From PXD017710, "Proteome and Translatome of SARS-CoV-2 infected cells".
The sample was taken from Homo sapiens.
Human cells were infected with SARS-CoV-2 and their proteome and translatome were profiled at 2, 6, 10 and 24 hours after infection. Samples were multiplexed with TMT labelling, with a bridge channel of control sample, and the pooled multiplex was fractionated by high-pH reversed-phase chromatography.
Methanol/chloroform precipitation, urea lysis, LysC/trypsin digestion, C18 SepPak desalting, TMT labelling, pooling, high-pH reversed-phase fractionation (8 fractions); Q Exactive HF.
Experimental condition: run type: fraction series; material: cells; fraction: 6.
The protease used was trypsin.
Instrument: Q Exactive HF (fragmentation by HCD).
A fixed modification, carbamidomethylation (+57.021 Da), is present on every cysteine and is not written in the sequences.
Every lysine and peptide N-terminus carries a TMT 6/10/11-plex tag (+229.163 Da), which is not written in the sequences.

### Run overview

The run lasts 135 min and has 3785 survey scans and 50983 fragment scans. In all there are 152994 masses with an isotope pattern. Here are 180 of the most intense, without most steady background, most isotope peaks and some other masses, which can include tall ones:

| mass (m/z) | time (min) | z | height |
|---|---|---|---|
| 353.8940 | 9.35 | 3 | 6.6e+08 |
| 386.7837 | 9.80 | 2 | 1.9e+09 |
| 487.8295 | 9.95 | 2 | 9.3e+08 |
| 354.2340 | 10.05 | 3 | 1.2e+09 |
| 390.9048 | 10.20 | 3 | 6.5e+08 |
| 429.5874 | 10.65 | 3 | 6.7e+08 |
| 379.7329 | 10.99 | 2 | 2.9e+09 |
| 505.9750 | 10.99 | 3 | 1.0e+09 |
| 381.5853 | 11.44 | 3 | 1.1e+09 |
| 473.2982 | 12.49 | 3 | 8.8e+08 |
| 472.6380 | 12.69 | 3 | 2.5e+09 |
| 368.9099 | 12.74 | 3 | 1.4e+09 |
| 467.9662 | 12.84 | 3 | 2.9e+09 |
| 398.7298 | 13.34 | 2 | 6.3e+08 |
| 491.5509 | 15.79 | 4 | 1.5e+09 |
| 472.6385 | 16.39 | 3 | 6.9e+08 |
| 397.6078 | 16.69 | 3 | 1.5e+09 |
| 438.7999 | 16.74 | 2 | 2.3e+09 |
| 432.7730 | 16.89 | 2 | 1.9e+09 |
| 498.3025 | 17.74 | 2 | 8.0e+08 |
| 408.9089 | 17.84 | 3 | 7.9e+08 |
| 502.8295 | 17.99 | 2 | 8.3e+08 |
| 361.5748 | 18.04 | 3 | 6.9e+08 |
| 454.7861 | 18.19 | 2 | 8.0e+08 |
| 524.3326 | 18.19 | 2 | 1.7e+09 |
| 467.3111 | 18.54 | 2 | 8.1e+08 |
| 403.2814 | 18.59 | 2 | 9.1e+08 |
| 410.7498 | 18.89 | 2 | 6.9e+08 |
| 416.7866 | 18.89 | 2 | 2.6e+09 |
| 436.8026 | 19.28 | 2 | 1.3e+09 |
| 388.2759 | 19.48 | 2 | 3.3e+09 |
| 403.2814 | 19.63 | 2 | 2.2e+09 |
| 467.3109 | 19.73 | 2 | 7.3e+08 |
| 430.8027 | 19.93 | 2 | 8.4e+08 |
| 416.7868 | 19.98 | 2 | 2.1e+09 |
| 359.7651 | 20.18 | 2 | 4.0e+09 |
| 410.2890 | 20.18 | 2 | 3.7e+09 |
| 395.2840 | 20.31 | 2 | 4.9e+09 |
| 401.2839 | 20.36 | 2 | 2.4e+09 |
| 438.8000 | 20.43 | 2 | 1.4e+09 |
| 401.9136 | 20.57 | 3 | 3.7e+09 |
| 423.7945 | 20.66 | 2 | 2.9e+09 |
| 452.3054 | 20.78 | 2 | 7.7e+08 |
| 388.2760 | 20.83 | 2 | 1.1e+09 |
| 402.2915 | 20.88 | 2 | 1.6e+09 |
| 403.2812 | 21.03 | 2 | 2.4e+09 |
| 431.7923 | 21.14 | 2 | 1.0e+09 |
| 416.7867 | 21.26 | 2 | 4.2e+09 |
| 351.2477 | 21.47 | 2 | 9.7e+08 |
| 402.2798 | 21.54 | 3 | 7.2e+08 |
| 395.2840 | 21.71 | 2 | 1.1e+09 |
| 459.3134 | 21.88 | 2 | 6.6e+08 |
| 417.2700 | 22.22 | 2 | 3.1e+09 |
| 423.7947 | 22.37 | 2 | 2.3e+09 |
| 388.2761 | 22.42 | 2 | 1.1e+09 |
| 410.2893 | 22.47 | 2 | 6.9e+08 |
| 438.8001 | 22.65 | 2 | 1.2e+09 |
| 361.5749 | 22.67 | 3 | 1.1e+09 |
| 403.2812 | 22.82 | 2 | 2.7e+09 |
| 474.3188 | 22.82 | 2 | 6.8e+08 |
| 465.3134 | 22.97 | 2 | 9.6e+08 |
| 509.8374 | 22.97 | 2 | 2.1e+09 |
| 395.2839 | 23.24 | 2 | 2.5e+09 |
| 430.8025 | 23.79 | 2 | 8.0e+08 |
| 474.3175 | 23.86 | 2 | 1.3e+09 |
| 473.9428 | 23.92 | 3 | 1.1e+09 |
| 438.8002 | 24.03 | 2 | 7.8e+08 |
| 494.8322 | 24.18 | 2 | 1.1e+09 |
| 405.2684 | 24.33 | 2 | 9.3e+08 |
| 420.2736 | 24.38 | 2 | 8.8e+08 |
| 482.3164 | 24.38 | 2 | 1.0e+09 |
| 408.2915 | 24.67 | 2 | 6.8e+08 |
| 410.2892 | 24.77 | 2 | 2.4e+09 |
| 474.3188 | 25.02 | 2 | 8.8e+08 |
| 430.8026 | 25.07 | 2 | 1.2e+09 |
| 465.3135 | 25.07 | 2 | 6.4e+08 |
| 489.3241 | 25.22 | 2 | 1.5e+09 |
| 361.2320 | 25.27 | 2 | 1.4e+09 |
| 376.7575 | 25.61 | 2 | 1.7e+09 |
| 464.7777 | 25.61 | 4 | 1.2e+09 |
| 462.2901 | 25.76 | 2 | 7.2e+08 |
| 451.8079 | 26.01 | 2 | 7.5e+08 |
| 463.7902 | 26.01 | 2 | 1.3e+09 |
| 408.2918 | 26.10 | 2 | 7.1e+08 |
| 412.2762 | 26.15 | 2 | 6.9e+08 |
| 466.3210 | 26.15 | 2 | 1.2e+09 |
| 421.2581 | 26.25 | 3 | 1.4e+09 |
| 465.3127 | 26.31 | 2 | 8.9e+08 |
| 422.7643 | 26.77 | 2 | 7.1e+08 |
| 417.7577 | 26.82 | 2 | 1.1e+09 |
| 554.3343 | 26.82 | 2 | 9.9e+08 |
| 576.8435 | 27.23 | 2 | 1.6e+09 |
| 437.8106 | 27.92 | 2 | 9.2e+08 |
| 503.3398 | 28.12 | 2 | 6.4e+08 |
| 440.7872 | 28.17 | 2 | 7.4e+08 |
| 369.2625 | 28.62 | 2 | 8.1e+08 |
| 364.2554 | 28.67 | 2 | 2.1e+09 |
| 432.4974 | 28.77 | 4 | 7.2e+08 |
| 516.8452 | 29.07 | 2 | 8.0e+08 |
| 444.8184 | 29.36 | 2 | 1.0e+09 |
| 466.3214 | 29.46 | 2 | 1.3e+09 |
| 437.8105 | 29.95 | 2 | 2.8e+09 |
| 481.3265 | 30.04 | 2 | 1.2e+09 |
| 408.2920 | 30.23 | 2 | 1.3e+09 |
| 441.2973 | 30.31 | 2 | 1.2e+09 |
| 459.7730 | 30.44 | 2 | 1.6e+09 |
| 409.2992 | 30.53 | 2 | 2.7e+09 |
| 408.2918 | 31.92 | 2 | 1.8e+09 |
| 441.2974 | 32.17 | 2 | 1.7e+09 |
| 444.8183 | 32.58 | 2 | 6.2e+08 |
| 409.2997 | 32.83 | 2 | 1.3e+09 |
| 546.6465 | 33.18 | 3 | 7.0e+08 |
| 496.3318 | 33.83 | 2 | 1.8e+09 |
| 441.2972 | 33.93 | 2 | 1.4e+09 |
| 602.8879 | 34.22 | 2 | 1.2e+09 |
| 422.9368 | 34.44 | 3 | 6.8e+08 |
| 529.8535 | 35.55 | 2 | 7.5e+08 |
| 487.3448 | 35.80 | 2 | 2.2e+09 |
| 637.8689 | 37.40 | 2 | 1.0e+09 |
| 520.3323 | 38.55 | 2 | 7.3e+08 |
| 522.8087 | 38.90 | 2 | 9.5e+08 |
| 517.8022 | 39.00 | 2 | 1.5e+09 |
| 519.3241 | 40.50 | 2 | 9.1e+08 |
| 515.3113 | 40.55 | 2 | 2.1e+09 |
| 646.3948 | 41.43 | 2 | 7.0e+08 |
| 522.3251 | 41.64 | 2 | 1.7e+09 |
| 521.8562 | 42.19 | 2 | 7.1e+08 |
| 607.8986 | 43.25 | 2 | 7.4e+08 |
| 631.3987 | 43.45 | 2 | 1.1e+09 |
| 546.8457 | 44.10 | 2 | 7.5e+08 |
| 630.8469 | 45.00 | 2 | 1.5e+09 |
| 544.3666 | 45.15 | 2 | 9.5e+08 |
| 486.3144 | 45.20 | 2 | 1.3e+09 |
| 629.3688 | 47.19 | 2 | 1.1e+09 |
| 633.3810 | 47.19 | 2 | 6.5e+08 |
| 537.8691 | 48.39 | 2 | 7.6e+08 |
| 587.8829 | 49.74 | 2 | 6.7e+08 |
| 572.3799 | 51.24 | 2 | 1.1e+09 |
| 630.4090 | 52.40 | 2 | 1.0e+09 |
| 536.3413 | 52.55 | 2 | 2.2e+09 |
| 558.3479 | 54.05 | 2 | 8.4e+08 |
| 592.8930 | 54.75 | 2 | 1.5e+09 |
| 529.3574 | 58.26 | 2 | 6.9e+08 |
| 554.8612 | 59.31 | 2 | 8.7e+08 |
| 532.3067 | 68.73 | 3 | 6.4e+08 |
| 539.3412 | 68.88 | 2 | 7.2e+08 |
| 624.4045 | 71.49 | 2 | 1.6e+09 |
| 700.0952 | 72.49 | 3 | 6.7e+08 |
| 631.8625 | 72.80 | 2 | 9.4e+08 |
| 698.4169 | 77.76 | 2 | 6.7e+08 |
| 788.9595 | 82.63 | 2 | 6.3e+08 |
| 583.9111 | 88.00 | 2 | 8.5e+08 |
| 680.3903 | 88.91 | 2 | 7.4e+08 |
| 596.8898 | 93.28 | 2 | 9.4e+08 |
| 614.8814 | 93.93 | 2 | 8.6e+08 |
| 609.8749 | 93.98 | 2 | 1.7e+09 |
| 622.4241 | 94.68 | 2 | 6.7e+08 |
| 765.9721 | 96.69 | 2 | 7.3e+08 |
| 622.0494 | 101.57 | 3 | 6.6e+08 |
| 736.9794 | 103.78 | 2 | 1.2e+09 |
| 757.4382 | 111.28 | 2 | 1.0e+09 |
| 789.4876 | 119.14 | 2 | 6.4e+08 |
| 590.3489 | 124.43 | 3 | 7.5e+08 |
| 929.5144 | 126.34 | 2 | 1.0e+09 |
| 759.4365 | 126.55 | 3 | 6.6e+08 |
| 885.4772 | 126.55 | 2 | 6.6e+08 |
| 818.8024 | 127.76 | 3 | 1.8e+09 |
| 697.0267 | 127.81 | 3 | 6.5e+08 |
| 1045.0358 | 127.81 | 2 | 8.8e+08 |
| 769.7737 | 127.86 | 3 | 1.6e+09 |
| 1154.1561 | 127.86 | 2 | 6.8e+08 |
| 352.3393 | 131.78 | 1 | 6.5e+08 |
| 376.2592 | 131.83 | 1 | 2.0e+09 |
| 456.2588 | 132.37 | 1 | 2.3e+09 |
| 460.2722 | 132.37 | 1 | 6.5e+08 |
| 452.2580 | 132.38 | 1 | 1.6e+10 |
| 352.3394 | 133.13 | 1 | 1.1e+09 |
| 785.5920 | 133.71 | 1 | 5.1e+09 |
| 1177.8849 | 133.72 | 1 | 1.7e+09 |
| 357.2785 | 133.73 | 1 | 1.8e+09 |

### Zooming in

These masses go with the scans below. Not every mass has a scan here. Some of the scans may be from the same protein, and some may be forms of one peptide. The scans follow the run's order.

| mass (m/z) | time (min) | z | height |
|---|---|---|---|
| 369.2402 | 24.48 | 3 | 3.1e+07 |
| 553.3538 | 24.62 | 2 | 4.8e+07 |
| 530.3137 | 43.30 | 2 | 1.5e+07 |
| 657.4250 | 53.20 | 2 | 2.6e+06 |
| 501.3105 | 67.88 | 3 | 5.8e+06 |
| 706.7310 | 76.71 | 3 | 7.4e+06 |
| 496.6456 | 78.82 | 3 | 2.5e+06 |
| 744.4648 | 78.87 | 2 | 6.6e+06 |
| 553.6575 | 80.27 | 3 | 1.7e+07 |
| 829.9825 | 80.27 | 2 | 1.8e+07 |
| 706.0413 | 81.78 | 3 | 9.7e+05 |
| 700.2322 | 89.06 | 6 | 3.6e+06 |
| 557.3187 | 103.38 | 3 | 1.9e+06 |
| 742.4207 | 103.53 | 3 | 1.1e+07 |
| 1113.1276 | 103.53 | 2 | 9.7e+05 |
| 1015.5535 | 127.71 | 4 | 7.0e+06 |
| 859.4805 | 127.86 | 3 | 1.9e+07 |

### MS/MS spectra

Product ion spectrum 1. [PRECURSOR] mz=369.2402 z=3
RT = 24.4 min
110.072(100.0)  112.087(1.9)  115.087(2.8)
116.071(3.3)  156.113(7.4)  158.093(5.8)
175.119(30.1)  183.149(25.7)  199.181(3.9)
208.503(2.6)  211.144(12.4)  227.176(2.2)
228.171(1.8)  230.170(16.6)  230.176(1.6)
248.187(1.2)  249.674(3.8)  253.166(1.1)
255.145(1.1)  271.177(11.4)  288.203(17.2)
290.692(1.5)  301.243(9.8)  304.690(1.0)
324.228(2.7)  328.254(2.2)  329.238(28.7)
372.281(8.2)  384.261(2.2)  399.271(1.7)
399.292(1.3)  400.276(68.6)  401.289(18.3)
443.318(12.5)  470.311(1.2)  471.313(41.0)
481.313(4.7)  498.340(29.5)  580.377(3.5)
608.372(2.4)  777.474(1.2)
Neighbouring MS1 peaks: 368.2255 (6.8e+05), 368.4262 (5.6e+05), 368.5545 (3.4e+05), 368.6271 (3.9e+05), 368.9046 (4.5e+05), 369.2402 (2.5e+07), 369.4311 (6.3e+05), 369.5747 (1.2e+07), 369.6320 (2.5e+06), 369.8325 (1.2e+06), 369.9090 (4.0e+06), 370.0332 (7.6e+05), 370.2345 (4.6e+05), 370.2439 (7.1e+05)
Identified fragments:
y1+	175.12
y2+	288.20
y3+	401.29
y4+	498.34
y4++	249.67
y7+	777.47
b1+	329.24
b2+	400.28
b3+	471.31
b4+	608.37
b4++	304.69
y1-NH3+	158.09
y2-NH3+	271.18
y3-NH3+	384.26
y4-NH3+	481.31
a1+	301.24
a2+	372.28
a3+	443.32
a4+	580.38
internal-PI-CO	183.15
internal-IL-CO	199.18
internal-PI	211.14
internal-IL	227.18
internal-PIL	324.23
imm. H	110.07
imm. R-NH3	112.09
cleaved tag	230.17
Putative peptide: VAAHPILR
Reliability: almost certain
From: Sorting nexin-6 (SNX6, Q9UNH7)

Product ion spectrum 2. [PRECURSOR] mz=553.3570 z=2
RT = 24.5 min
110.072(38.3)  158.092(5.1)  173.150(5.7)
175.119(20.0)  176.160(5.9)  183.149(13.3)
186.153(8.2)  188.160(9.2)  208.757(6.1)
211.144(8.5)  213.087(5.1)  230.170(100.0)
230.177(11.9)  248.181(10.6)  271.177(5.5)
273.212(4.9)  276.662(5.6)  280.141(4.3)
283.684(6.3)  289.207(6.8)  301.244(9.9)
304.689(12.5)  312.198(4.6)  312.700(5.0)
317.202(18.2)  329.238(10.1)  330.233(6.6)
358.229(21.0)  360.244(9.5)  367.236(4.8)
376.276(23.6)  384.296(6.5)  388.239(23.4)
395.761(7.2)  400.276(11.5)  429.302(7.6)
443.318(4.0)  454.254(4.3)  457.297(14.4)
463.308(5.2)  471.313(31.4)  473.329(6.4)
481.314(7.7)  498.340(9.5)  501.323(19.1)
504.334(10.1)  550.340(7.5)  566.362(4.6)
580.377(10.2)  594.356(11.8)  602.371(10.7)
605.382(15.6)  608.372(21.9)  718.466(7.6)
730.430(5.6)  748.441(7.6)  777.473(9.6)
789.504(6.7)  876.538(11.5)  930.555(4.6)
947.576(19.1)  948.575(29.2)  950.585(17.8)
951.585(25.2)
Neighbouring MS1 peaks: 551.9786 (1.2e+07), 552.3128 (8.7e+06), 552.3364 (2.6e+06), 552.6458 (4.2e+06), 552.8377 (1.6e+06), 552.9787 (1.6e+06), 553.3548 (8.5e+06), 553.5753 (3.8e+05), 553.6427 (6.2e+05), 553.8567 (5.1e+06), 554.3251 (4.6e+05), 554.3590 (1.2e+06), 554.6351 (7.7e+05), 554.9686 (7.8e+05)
Same neutral mass as scan 1, in a different charge state and at about the same time. Recurring here: that scan's b1+, b2+, b3+, b4+, b4++, y1+, y4+ and y7+.
Identified fragments:
y1+	175.12
y4+	498.34
y7+	777.47
b1+	329.24
b2+	400.28
b3+	471.31
b4+	608.37
b4++	304.69
y1-NH3+	158.09
y2-NH3+	271.18
y4-NH3+	481.31
b7-H2O++	457.30
a1+	301.24
a3+	443.32
a4+	580.38
internal-AAH	280.14
imm. H	110.07
cleaved tag	230.17
Putative peptide: VAAHPILR
Reliability: highly likely
From: Sorting nexin-6 (SNX6, Q9UNH7)

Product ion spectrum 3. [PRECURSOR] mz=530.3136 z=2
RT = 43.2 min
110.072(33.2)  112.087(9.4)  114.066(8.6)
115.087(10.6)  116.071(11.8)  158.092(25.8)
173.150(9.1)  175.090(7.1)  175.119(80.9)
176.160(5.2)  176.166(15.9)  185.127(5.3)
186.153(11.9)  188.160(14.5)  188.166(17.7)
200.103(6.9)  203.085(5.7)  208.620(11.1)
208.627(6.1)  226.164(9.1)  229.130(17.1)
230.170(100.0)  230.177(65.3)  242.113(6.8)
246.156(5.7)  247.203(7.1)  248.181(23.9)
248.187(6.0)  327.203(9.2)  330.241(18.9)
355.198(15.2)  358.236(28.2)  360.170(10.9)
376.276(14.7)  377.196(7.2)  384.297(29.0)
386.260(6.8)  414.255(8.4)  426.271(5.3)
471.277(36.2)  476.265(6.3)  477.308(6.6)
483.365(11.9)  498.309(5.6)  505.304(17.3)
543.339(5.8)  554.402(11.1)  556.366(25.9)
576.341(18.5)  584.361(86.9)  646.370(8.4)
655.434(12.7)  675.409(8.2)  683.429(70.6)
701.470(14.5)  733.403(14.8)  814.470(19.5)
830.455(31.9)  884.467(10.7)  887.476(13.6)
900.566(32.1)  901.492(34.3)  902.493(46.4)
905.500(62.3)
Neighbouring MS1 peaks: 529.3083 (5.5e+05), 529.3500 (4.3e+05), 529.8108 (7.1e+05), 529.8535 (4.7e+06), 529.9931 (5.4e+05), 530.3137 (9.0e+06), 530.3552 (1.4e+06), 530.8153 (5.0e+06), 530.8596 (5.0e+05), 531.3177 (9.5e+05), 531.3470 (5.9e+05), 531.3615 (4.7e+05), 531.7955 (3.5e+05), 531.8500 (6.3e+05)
Identified fragments:
y1+	175.12
y2+	246.16
y3+	377.20
y4+	476.27
y6+	646.37
y7+	733.40
b2+	414.26
b3+	471.28
b4+	584.36
b5+	683.43
b6+	814.47
y1-NH3+	158.09
y2-NH3+	229.13
y3-NH3+	360.17
a2+	386.26
a4+	556.37
a5+	655.43
imm. R-NH3	112.09
cleaved tag	230.17
Putative peptide: PSGLVMAR
Reliability: almost certain
From: Dual specificity mitogen-activated protein kinase kinase 1 (MAP2K1, Q02750)

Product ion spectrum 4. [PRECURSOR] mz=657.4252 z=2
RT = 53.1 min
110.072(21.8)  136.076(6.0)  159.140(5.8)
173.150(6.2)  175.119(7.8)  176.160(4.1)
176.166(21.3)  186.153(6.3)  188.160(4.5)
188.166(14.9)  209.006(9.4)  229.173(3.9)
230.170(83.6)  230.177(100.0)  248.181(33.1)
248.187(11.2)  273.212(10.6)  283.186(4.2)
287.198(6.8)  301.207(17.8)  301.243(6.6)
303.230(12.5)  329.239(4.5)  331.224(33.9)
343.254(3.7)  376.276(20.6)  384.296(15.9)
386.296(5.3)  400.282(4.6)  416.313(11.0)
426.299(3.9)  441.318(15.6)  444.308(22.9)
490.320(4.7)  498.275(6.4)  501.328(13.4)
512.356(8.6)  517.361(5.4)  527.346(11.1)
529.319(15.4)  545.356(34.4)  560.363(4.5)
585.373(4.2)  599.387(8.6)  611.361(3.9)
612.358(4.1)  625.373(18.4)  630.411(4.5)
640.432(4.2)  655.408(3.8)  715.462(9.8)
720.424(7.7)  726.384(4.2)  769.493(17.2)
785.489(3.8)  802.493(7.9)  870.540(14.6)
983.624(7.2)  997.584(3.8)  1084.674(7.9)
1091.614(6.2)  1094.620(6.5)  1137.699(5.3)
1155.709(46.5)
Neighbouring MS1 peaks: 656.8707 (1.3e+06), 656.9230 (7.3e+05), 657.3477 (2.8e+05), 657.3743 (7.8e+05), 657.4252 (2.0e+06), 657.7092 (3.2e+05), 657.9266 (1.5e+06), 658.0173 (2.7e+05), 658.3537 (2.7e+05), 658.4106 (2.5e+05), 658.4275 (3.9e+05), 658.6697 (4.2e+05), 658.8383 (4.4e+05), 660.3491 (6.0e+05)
Identified fragments: no ion series assigned
Putative peptide: none found

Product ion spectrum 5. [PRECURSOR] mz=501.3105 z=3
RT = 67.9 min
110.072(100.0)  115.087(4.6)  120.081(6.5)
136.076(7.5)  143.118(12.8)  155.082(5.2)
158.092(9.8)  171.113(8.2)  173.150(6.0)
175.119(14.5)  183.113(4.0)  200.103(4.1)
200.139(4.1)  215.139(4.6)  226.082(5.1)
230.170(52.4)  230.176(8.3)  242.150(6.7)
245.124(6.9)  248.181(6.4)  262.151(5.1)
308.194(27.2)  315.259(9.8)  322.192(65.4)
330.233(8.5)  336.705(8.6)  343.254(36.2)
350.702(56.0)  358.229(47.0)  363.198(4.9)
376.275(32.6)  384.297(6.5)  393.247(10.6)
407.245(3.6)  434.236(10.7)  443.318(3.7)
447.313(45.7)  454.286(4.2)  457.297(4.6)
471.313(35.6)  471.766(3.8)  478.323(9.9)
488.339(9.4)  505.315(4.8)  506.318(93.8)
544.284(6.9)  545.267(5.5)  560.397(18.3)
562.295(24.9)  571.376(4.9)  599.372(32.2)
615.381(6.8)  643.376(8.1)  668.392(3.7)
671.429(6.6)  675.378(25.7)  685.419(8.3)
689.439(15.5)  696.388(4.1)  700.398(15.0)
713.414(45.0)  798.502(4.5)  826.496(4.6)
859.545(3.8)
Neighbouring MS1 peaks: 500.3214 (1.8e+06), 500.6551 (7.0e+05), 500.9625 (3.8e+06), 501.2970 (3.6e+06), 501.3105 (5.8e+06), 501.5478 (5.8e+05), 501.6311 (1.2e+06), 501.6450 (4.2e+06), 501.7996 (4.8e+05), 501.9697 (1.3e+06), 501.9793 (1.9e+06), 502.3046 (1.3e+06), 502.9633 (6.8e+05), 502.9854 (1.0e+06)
Identified fragments:
y1+	376.28
y2+	447.31
y3+	560.40
y4+	689.44
y6+	859.55
b1+	343.25
b2+	506.32
b3+	643.38
b3++	322.19
b4+	700.40
b4++	350.70
b5++	407.25
b6++	471.77
y4-H2O+	671.43
a1+	315.26
a2+	478.32
a3+	615.38
internal-GL-CO	143.12
internal-GL	171.11
imm. H	110.07
imm. Y	136.08
cleaved tag	230.17
Putative peptide: LYHGLELAK
Reliability: almost certain
From: Cell division control protein 45 homolog (CDC45, O75419)

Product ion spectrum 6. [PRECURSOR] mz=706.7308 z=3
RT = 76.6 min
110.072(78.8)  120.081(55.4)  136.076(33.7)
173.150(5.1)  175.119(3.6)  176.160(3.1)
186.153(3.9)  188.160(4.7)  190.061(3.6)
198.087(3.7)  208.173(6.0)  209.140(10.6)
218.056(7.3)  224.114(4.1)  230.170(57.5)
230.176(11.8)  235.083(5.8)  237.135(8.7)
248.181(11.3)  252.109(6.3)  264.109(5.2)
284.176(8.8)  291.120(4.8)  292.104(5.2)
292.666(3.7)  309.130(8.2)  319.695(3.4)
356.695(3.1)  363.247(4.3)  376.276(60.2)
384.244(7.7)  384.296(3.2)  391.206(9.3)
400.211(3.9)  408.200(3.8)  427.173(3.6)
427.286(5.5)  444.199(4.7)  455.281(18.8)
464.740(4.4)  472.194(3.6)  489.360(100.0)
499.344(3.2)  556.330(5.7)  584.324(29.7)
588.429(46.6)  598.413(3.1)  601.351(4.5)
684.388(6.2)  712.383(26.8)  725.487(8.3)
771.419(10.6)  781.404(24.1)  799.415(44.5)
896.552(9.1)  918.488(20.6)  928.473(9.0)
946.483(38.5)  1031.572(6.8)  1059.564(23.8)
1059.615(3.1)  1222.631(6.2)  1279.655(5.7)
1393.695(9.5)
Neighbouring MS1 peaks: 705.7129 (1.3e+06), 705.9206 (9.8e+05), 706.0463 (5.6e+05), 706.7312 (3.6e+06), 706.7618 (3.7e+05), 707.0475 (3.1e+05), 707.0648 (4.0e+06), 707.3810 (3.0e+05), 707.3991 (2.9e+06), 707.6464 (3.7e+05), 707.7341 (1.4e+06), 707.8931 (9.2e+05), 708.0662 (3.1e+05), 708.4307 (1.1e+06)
Identified fragments:
y1+	376.28
y2+	489.36
y3+	588.43
y4+	725.49
y4++	363.25
y6+	896.55
y7+	1059.62
b2+	384.24
b3+	455.28
b4+	584.32
b5+	712.38
b6+	799.42
b7+	946.48
b8+	1059.56
b9+	1222.63
b10+	1279.66
b11+	1393.70
b6-H2O+	781.40
b7-H2O+	928.47
a3+	427.29
a4+	556.33
a5+	684.39
a6+	771.42
a7+	918.49
a8+	1031.57
internal-HV-CO	209.14
internal-NH-CO	224.11
internal-HV	237.14
internal-NH	252.11
internal-GNH	309.13
internal-GNHV	408.20
internal-YGNH	472.19
imm. H	110.07
imm. F	120.08
imm. Y	136.08
cleaved tag	230.17
Putative peptide: PGAEQSFLYGNHVLK
Reliability: almost certain
From: 60S ribosome subunit biogenesis protein NIP7 homolog (NIP7, Q9Y221)

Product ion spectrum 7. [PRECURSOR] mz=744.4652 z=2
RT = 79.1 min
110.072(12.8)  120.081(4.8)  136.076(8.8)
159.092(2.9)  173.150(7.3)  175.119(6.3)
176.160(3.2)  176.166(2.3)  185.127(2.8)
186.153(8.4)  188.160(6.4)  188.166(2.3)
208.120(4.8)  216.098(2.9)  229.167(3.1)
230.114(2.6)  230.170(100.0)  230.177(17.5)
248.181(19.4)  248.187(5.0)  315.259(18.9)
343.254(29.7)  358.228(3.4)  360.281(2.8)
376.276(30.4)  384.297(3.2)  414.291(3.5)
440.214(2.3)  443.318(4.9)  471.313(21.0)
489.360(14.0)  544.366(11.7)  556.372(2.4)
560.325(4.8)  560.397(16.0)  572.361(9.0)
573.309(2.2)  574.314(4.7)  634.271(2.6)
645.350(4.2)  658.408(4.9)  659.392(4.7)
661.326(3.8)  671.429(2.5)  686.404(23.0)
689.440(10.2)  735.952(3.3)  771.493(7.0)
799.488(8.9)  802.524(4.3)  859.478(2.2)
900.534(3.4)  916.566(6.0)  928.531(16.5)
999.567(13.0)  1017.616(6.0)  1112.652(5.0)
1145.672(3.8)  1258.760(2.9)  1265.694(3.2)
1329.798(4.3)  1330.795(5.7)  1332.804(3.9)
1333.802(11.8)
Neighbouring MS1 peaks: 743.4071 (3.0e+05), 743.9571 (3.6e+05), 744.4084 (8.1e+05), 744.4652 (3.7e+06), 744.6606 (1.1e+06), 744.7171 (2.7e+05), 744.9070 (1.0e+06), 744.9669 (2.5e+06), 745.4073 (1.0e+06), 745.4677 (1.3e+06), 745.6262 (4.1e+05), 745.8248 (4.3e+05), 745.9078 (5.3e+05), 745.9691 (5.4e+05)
Identified fragments:
y1+	376.28
y2+	489.36
y3+	560.40
y4+	689.44
y5+	802.52
y6+	916.57
y7+	1017.62
y8+	1145.67
b1+	343.25
b2+	471.31
b3+	572.36
b4+	686.40
b5+	799.49
b6+	928.53
b7+	999.57
b8+	1112.65
y4-H2O+	671.43
a1+	315.26
a2+	443.32
a3+	544.37
a4+	658.41
a5+	771.49
a6+	900.53
prec-NH3++	735.95
internal-AL	185.13
internal-TN	216.10
internal-QT	230.11
cleaved tag	230.17
Putative peptide: LQTNIEALK
Reliability: almost certain
From: Myoferlin (MYOF, Q9NZM1)

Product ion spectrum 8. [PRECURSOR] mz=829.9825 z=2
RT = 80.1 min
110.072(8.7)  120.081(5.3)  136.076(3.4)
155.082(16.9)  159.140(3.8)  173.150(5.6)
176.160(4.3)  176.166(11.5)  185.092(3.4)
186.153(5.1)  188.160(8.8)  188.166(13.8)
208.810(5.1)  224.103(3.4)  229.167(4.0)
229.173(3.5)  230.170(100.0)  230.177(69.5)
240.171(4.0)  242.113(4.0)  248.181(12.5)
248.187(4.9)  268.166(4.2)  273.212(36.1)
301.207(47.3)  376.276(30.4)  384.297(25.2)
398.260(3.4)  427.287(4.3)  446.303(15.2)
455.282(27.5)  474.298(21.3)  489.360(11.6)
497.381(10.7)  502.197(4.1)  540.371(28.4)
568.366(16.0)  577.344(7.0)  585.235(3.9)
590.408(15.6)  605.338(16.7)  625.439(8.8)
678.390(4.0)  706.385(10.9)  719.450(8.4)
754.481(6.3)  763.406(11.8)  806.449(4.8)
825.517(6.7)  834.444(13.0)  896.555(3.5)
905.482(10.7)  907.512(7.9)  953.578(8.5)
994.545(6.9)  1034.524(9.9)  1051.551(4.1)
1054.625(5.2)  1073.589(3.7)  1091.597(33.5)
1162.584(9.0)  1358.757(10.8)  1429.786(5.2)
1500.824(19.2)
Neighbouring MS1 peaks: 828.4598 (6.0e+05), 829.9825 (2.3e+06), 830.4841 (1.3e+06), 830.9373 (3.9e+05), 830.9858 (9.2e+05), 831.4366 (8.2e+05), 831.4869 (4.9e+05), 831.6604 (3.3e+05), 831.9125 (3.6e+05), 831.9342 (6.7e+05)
Identified fragments:
y1+	376.28
y2+	489.36
y3+	590.41
y4+	719.45
y6+	907.51
y7+	994.55
y8+	1091.60
y11+	1358.76
b1+	301.21
b2+	398.26
b3+	455.28
b4+	568.37
y8-H2O+	1073.59
b9-H2O+	1051.55
a1+	273.21
a3+	427.29
a4+	540.37
internal-PSG-H2O	224.10
internal-PSG	242.11
internal-PGI	268.17
internal-PSGME	502.20
cleaved tag	230.17
Putative peptide: APGIPSGMETLK
Reliability: almost certain
From: Sulfotransferase 1A1 (SULT1A1, P50225)

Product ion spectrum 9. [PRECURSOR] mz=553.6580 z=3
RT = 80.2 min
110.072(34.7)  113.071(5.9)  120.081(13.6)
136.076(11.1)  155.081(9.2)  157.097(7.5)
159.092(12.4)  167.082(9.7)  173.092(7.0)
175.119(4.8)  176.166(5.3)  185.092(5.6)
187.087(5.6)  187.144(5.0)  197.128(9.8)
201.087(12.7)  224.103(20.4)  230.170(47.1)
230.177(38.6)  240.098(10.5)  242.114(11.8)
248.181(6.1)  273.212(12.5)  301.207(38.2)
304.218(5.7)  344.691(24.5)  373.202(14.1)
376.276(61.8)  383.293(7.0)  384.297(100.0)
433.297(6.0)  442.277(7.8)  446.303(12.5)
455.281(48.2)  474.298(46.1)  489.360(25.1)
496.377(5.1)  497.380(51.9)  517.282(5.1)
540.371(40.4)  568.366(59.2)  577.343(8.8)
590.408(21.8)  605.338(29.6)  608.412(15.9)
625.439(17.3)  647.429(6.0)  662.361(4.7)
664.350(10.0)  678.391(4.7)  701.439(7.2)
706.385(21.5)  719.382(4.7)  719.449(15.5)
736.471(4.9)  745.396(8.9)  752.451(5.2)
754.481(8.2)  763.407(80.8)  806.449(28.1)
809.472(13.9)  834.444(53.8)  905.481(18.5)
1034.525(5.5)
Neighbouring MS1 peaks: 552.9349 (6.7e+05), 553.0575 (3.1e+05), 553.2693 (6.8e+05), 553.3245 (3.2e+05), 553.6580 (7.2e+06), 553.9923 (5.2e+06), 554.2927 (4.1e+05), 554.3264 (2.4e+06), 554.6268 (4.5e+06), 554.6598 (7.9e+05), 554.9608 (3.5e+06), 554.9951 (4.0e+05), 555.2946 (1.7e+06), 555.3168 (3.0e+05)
The same neutral mass as scan 8, at another charge and at about the same time. Recurring here: that scan's b1+, b3+, b4+, y1+, y2+, y3+ and y4+.
Identified fragments:
y1+	376.28
y2+	489.36
y3+	590.41
y4+	719.45
b1+	301.21
b3+	455.28
b4+	568.37
b6+	752.45
b7+	809.47
y4-H2O+	701.44
a1+	273.21
a4+	540.37
internal-PSG-H2O	224.10
internal-PSG	242.11
cleaved tag	230.17
Putative peptide: APGIPSGMETLK
Reliability: almost certain
From: Sulfotransferase 1A1 (SULT1A1, P50225)

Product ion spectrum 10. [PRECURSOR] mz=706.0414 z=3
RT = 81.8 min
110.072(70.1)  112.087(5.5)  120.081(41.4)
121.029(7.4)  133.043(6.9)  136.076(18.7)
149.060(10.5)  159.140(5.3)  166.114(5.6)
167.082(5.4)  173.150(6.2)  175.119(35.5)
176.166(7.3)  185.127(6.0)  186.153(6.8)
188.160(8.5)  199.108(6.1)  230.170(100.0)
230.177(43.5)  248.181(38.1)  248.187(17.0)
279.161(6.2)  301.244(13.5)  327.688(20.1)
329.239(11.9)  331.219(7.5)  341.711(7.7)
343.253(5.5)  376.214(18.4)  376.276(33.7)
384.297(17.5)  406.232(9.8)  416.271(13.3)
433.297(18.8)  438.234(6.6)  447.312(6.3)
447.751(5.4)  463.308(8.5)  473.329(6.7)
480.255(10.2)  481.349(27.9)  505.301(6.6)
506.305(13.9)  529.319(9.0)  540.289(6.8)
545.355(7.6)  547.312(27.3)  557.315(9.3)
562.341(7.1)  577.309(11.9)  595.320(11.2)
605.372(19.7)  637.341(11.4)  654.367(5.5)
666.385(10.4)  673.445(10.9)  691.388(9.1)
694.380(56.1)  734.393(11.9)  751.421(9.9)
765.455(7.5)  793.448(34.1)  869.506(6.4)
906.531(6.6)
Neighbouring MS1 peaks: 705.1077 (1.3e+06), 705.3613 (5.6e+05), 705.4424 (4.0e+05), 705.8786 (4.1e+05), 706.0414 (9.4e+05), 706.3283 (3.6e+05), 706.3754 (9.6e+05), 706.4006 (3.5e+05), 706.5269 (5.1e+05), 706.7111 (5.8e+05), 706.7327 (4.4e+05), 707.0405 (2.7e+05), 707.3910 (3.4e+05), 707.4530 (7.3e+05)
Identified fragments:
y1+	175.12
y2+	331.22
y2++	166.11
y4+	557.32
y4++	279.16
y5+	654.37
y5++	327.69
y6+	751.42
y6++	376.21
b1+	329.24
b2+	416.27
b3+	547.31
b4+	694.38
b5+	793.45
b6+	906.53
y4-NH3+	540.29
y5-NH3+	637.34
y6-NH3+	734.39
a1+	301.24
a4+	666.39
a5+	765.46
internal-PPER	480.26
internal-PPPER	577.31
imm. R-NH3	112.09
imm. F	120.08
cleaved tag	230.17
Putative peptide: VSMFVLGTGDEPPPERR
Reliability: almost certain
From: Myoferlin (MYOF, Q9NZM1)

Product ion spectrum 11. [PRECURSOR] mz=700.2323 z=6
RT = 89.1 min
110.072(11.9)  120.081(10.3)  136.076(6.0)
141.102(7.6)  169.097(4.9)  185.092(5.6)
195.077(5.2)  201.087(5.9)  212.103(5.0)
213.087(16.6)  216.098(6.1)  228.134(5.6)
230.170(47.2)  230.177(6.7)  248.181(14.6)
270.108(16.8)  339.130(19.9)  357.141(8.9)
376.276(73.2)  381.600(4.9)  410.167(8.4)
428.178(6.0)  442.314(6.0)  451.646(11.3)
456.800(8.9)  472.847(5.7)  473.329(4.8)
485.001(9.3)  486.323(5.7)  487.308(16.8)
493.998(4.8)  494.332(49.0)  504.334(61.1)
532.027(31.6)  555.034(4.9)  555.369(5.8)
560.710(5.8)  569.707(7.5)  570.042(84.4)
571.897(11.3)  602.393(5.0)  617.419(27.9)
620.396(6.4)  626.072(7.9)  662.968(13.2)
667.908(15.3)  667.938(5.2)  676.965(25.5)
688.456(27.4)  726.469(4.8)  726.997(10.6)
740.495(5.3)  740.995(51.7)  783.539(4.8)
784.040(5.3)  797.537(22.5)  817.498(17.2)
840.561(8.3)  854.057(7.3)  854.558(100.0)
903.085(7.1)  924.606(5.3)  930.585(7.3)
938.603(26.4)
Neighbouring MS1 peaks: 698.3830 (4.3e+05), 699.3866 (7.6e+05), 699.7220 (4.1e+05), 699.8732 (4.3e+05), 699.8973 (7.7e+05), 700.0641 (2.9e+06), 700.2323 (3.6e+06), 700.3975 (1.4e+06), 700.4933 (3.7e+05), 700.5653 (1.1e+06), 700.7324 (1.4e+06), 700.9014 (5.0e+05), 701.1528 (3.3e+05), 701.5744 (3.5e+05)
Identified fragments:
y1+	376.28
y2+	504.33
y3+	617.42
y4+	688.46
y5+	817.50
y6+	930.59
b2++	472.85
b4++	571.90
b4+++	381.60
b6++	676.97
b6+++	451.65
b7++	741.00
b7+++	494.33
b8++	797.54
b8+++	532.03
b9++	854.56
b9+++	570.04
b10++	903.09
b10+++	602.39
b11++	938.60
b11+++	626.07
y2-H2O+	486.32
y2-NH3+	487.31
internal-PA-CO	141.10
internal-PA	169.10
internal-PD-CO	185.09
internal-AE	201.09
internal-NP	212.10
internal-PD	213.09
internal-TN	216.10
internal-LN	228.13
internal-PDG	270.11
internal-PDGS	357.14
internal-PDGSA	428.18
cleaved tag	230.17
Putative peptide: KKPTPIQLNPAPDGSAVN[Deamidated]GTSSAETNLEALQK picked at isotope +2
Reliability: more likely than not
Also possible: KKPTPIQLNPAPDGSAVNGTSSAETN[Deamidated]LEALQK picked at isotope +2 [less likely]
From: Dual specificity mitogen-activated protein kinase kinase 1 (MAP2K1, Q02750)

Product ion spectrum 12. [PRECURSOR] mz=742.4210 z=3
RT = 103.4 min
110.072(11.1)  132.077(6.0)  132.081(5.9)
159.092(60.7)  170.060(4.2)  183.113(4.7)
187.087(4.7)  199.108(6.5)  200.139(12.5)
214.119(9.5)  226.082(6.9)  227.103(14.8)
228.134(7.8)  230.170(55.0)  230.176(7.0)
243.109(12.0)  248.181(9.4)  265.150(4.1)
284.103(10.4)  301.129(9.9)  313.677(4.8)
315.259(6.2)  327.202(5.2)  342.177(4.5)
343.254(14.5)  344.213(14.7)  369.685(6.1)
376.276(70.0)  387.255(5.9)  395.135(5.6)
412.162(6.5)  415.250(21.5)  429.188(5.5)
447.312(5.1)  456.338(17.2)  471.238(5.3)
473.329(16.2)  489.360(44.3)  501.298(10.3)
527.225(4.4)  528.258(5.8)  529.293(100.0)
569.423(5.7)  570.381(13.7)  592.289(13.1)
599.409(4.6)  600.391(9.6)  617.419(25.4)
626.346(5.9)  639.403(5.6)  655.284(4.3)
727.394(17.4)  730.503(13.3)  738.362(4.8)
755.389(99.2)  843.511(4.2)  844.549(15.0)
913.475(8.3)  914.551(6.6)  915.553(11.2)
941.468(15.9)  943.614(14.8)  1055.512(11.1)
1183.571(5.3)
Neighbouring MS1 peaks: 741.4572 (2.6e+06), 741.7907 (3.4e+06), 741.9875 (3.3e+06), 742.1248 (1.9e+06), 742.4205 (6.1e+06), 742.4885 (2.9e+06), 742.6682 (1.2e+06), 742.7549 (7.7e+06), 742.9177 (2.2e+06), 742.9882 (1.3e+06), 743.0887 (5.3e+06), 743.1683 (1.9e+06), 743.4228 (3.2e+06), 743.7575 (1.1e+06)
Identified fragments:
y1+	376.28
y2+	489.36
y3+	617.42
y4+	730.50
y5+	844.55
y6+	943.61
b1+	344.21
b2+	415.25
b3+	529.29
b4+	626.35
b5+	755.39
b6+	941.47
b7+	1055.51
b8+	1183.57
y3-H2O+	599.41
y3-NH3+	600.39
b5-NH3+	738.36
a2+	387.26
a3+	501.30
a5+	727.39
a6+	913.48
internal-PE-CO	199.11
internal-QV-CO	200.14
internal-VN	214.12
internal-PE	227.10
internal-QV	228.13
internal-NQ	243.11
internal-WN	301.13
internal-QVV	327.20
internal-NQV	342.18
internal-WNQ	429.19
internal-NPEW	527.23
internal-WNQV	528.26
internal-PEWNQ	655.28
imm. W	159.09
cleaved tag	230.17
Putative peptide: NANPEWNQVVNLQIK
Reliability: almost certain
From: Myoferlin (MYOF, Q9NZM1)

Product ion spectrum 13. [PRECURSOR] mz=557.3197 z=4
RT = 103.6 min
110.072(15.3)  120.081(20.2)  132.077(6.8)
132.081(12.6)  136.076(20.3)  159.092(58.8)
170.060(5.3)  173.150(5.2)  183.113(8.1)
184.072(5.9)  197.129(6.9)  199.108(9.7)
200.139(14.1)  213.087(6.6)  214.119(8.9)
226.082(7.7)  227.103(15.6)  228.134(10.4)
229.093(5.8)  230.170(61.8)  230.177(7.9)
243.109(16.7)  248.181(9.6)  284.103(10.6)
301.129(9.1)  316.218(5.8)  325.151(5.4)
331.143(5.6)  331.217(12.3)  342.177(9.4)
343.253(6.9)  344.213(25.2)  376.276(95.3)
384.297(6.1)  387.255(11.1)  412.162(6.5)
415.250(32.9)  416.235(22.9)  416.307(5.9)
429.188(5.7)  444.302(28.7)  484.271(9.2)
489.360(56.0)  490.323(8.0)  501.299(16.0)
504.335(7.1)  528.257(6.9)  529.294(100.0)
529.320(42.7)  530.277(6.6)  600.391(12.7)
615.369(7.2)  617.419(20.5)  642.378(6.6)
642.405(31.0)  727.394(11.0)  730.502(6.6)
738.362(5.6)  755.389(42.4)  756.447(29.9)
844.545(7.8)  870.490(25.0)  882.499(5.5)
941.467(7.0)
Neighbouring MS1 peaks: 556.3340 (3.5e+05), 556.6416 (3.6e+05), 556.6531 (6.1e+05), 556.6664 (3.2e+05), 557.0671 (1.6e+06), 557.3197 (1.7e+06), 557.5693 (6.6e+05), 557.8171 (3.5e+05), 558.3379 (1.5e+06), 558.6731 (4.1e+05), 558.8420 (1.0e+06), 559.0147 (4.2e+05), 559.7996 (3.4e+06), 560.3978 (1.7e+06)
Identified fragments:
y1+	376.28
y2+	489.36
y3+	617.42
y4+	730.50
y5+	844.55
b1+	344.21
b2+	415.25
b3+	529.29
b5+	755.39
b6+	941.47
y3-NH3+	600.39
b5-NH3+	738.36
a1+	316.22
a2+	387.26
a3+	501.30
a5+	727.39
internal-PE-CO	199.11
internal-QV-CO	200.14
internal-VN	214.12
internal-PE	227.10
internal-QV	228.13
internal-NQ	243.11
internal-WN	301.13
internal-NQV	342.18
internal-WNQ	429.19
internal-WNQV	528.26
imm. W	159.09
cleaved tag	230.17
Putative peptide: NANPEWNQVVNLQIK picked at isotope +1
Reliability: almost certain
From: Myoferlin (MYOF, Q9NZM1)

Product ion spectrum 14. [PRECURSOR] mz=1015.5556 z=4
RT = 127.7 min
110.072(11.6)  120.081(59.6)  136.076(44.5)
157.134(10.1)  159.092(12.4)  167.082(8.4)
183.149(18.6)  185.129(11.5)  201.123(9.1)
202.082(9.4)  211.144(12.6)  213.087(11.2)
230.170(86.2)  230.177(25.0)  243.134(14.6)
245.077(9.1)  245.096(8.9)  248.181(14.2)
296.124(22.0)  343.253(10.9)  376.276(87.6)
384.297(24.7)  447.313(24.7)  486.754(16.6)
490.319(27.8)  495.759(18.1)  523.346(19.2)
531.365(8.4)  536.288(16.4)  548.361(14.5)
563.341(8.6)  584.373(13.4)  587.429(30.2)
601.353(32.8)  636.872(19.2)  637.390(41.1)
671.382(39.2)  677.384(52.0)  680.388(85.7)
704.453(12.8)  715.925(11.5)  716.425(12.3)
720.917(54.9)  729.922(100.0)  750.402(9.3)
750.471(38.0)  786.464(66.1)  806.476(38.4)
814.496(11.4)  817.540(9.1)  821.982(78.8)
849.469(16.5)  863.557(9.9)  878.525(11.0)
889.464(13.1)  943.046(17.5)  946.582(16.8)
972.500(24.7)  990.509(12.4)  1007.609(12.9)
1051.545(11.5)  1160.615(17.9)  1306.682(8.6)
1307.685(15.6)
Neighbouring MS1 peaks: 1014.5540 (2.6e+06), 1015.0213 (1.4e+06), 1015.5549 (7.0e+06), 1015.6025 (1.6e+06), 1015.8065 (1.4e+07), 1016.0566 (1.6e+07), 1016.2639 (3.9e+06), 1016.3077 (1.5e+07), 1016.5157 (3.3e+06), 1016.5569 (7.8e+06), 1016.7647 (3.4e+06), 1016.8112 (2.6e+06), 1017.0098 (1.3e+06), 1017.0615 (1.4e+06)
Identified fragments:
y1+	376.28
y2+	490.32
y3+	637.39
y4+	750.47
y5+	863.56
y7+	1007.61
b1+	587.43
b7++	601.35
b8++	636.87
b9++	680.39
b10++	729.92
b11++	786.46
b12++	821.98
b13++	878.53
b14++	943.05
b9-H2O++	671.38
b10-H2O++	720.92
internal-IA-CO	157.13
internal-IA	185.13
internal-SI	201.12
internal-NS	202.08
internal-LE	243.13
internal-DE	245.08
imm. F	120.08
imm. Y	136.08
cleaved tag	230.17
Putative peptide: KPPTFGDASVIALELLNSGYEFDEGSIIFNK
Reliability: almost certain
From: ATP synthase F(1) complex subunit gamma, mitochondrial (ATP5F1C, P36542)

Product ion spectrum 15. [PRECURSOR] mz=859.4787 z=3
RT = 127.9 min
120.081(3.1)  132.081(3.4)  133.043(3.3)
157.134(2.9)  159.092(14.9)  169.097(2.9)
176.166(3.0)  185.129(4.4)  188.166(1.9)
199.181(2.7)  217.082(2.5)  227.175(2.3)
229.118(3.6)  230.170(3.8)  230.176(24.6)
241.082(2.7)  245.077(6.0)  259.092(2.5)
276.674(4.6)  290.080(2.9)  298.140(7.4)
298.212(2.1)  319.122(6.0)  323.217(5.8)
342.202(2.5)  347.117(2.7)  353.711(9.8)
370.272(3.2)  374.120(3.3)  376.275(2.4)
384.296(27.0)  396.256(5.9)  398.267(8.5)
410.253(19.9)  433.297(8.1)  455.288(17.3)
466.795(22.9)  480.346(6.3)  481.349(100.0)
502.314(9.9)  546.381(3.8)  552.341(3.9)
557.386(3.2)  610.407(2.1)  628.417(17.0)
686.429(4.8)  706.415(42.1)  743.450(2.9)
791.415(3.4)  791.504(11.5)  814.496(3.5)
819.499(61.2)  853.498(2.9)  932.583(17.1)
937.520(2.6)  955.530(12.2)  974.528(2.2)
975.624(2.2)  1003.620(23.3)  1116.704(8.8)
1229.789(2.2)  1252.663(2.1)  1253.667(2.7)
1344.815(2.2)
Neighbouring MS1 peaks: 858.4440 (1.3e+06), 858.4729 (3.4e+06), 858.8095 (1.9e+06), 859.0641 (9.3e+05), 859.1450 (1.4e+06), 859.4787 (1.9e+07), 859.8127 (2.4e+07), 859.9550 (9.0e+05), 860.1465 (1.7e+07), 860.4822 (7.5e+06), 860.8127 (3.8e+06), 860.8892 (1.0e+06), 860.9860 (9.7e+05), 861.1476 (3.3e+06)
Identified fragments: no ion series assigned
Putative peptide: no confident match

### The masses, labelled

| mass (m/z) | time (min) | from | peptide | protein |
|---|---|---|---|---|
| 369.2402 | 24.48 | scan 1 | VAAHPILR | SNX6 |
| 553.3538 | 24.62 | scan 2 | VAAHPILR | SNX6 |
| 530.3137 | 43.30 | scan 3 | PSGLVMAR | MAP2K1 |
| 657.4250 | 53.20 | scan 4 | unlabelled | - |
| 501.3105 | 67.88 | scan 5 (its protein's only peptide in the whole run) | LYHGLELAK | CDC45 (rests on one peptide) |
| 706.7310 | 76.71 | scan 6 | PGAEQSFLYGNHVLK | NIP7 |
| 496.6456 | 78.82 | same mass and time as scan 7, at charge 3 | LQTNIEALK | MYOF |
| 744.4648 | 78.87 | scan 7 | LQTNIEALK | MYOF |
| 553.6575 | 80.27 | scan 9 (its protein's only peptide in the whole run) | APGIPSGMETLK | SULT1A1 (rests on one peptide) |
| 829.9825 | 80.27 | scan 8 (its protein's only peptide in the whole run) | APGIPSGMETLK | SULT1A1 (rests on one peptide) |
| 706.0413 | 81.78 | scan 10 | VSMFVLGTGDEPPPERR | MYOF |
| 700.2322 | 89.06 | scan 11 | KKPTPIQLNPAPDGSAVN[Deamidated]GTSSAETNLEALQK picked at isotope +2 (uncertain) | MAP2K1 |
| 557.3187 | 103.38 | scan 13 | NANPEWNQVVNLQIK picked at isotope +1 | MYOF |
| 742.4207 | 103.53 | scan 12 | NANPEWNQVVNLQIK | MYOF |
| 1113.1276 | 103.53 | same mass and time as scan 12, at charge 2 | NANPEWNQVVNLQIK | MYOF |
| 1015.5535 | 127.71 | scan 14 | KPPTFGDASVIALELLNSGYEFDEGSIIFNK | ATP5F1C |
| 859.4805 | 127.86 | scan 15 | unlabelled | - |

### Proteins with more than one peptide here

- Scans 3 and 11: 2 peptides of Dual specificity mitogen-activated protein kinase kinase 1 (MAP2K1, Q02750). These scans cover residues 4-35 and 89-96 of its 393 residues.
- Scans 7, 10, 12 and 13: 3 peptides of Myoferlin (MYOF, Q9NZM1). These scans cover residues 318-334, 416-430 and 667-675 of its 2061 residues.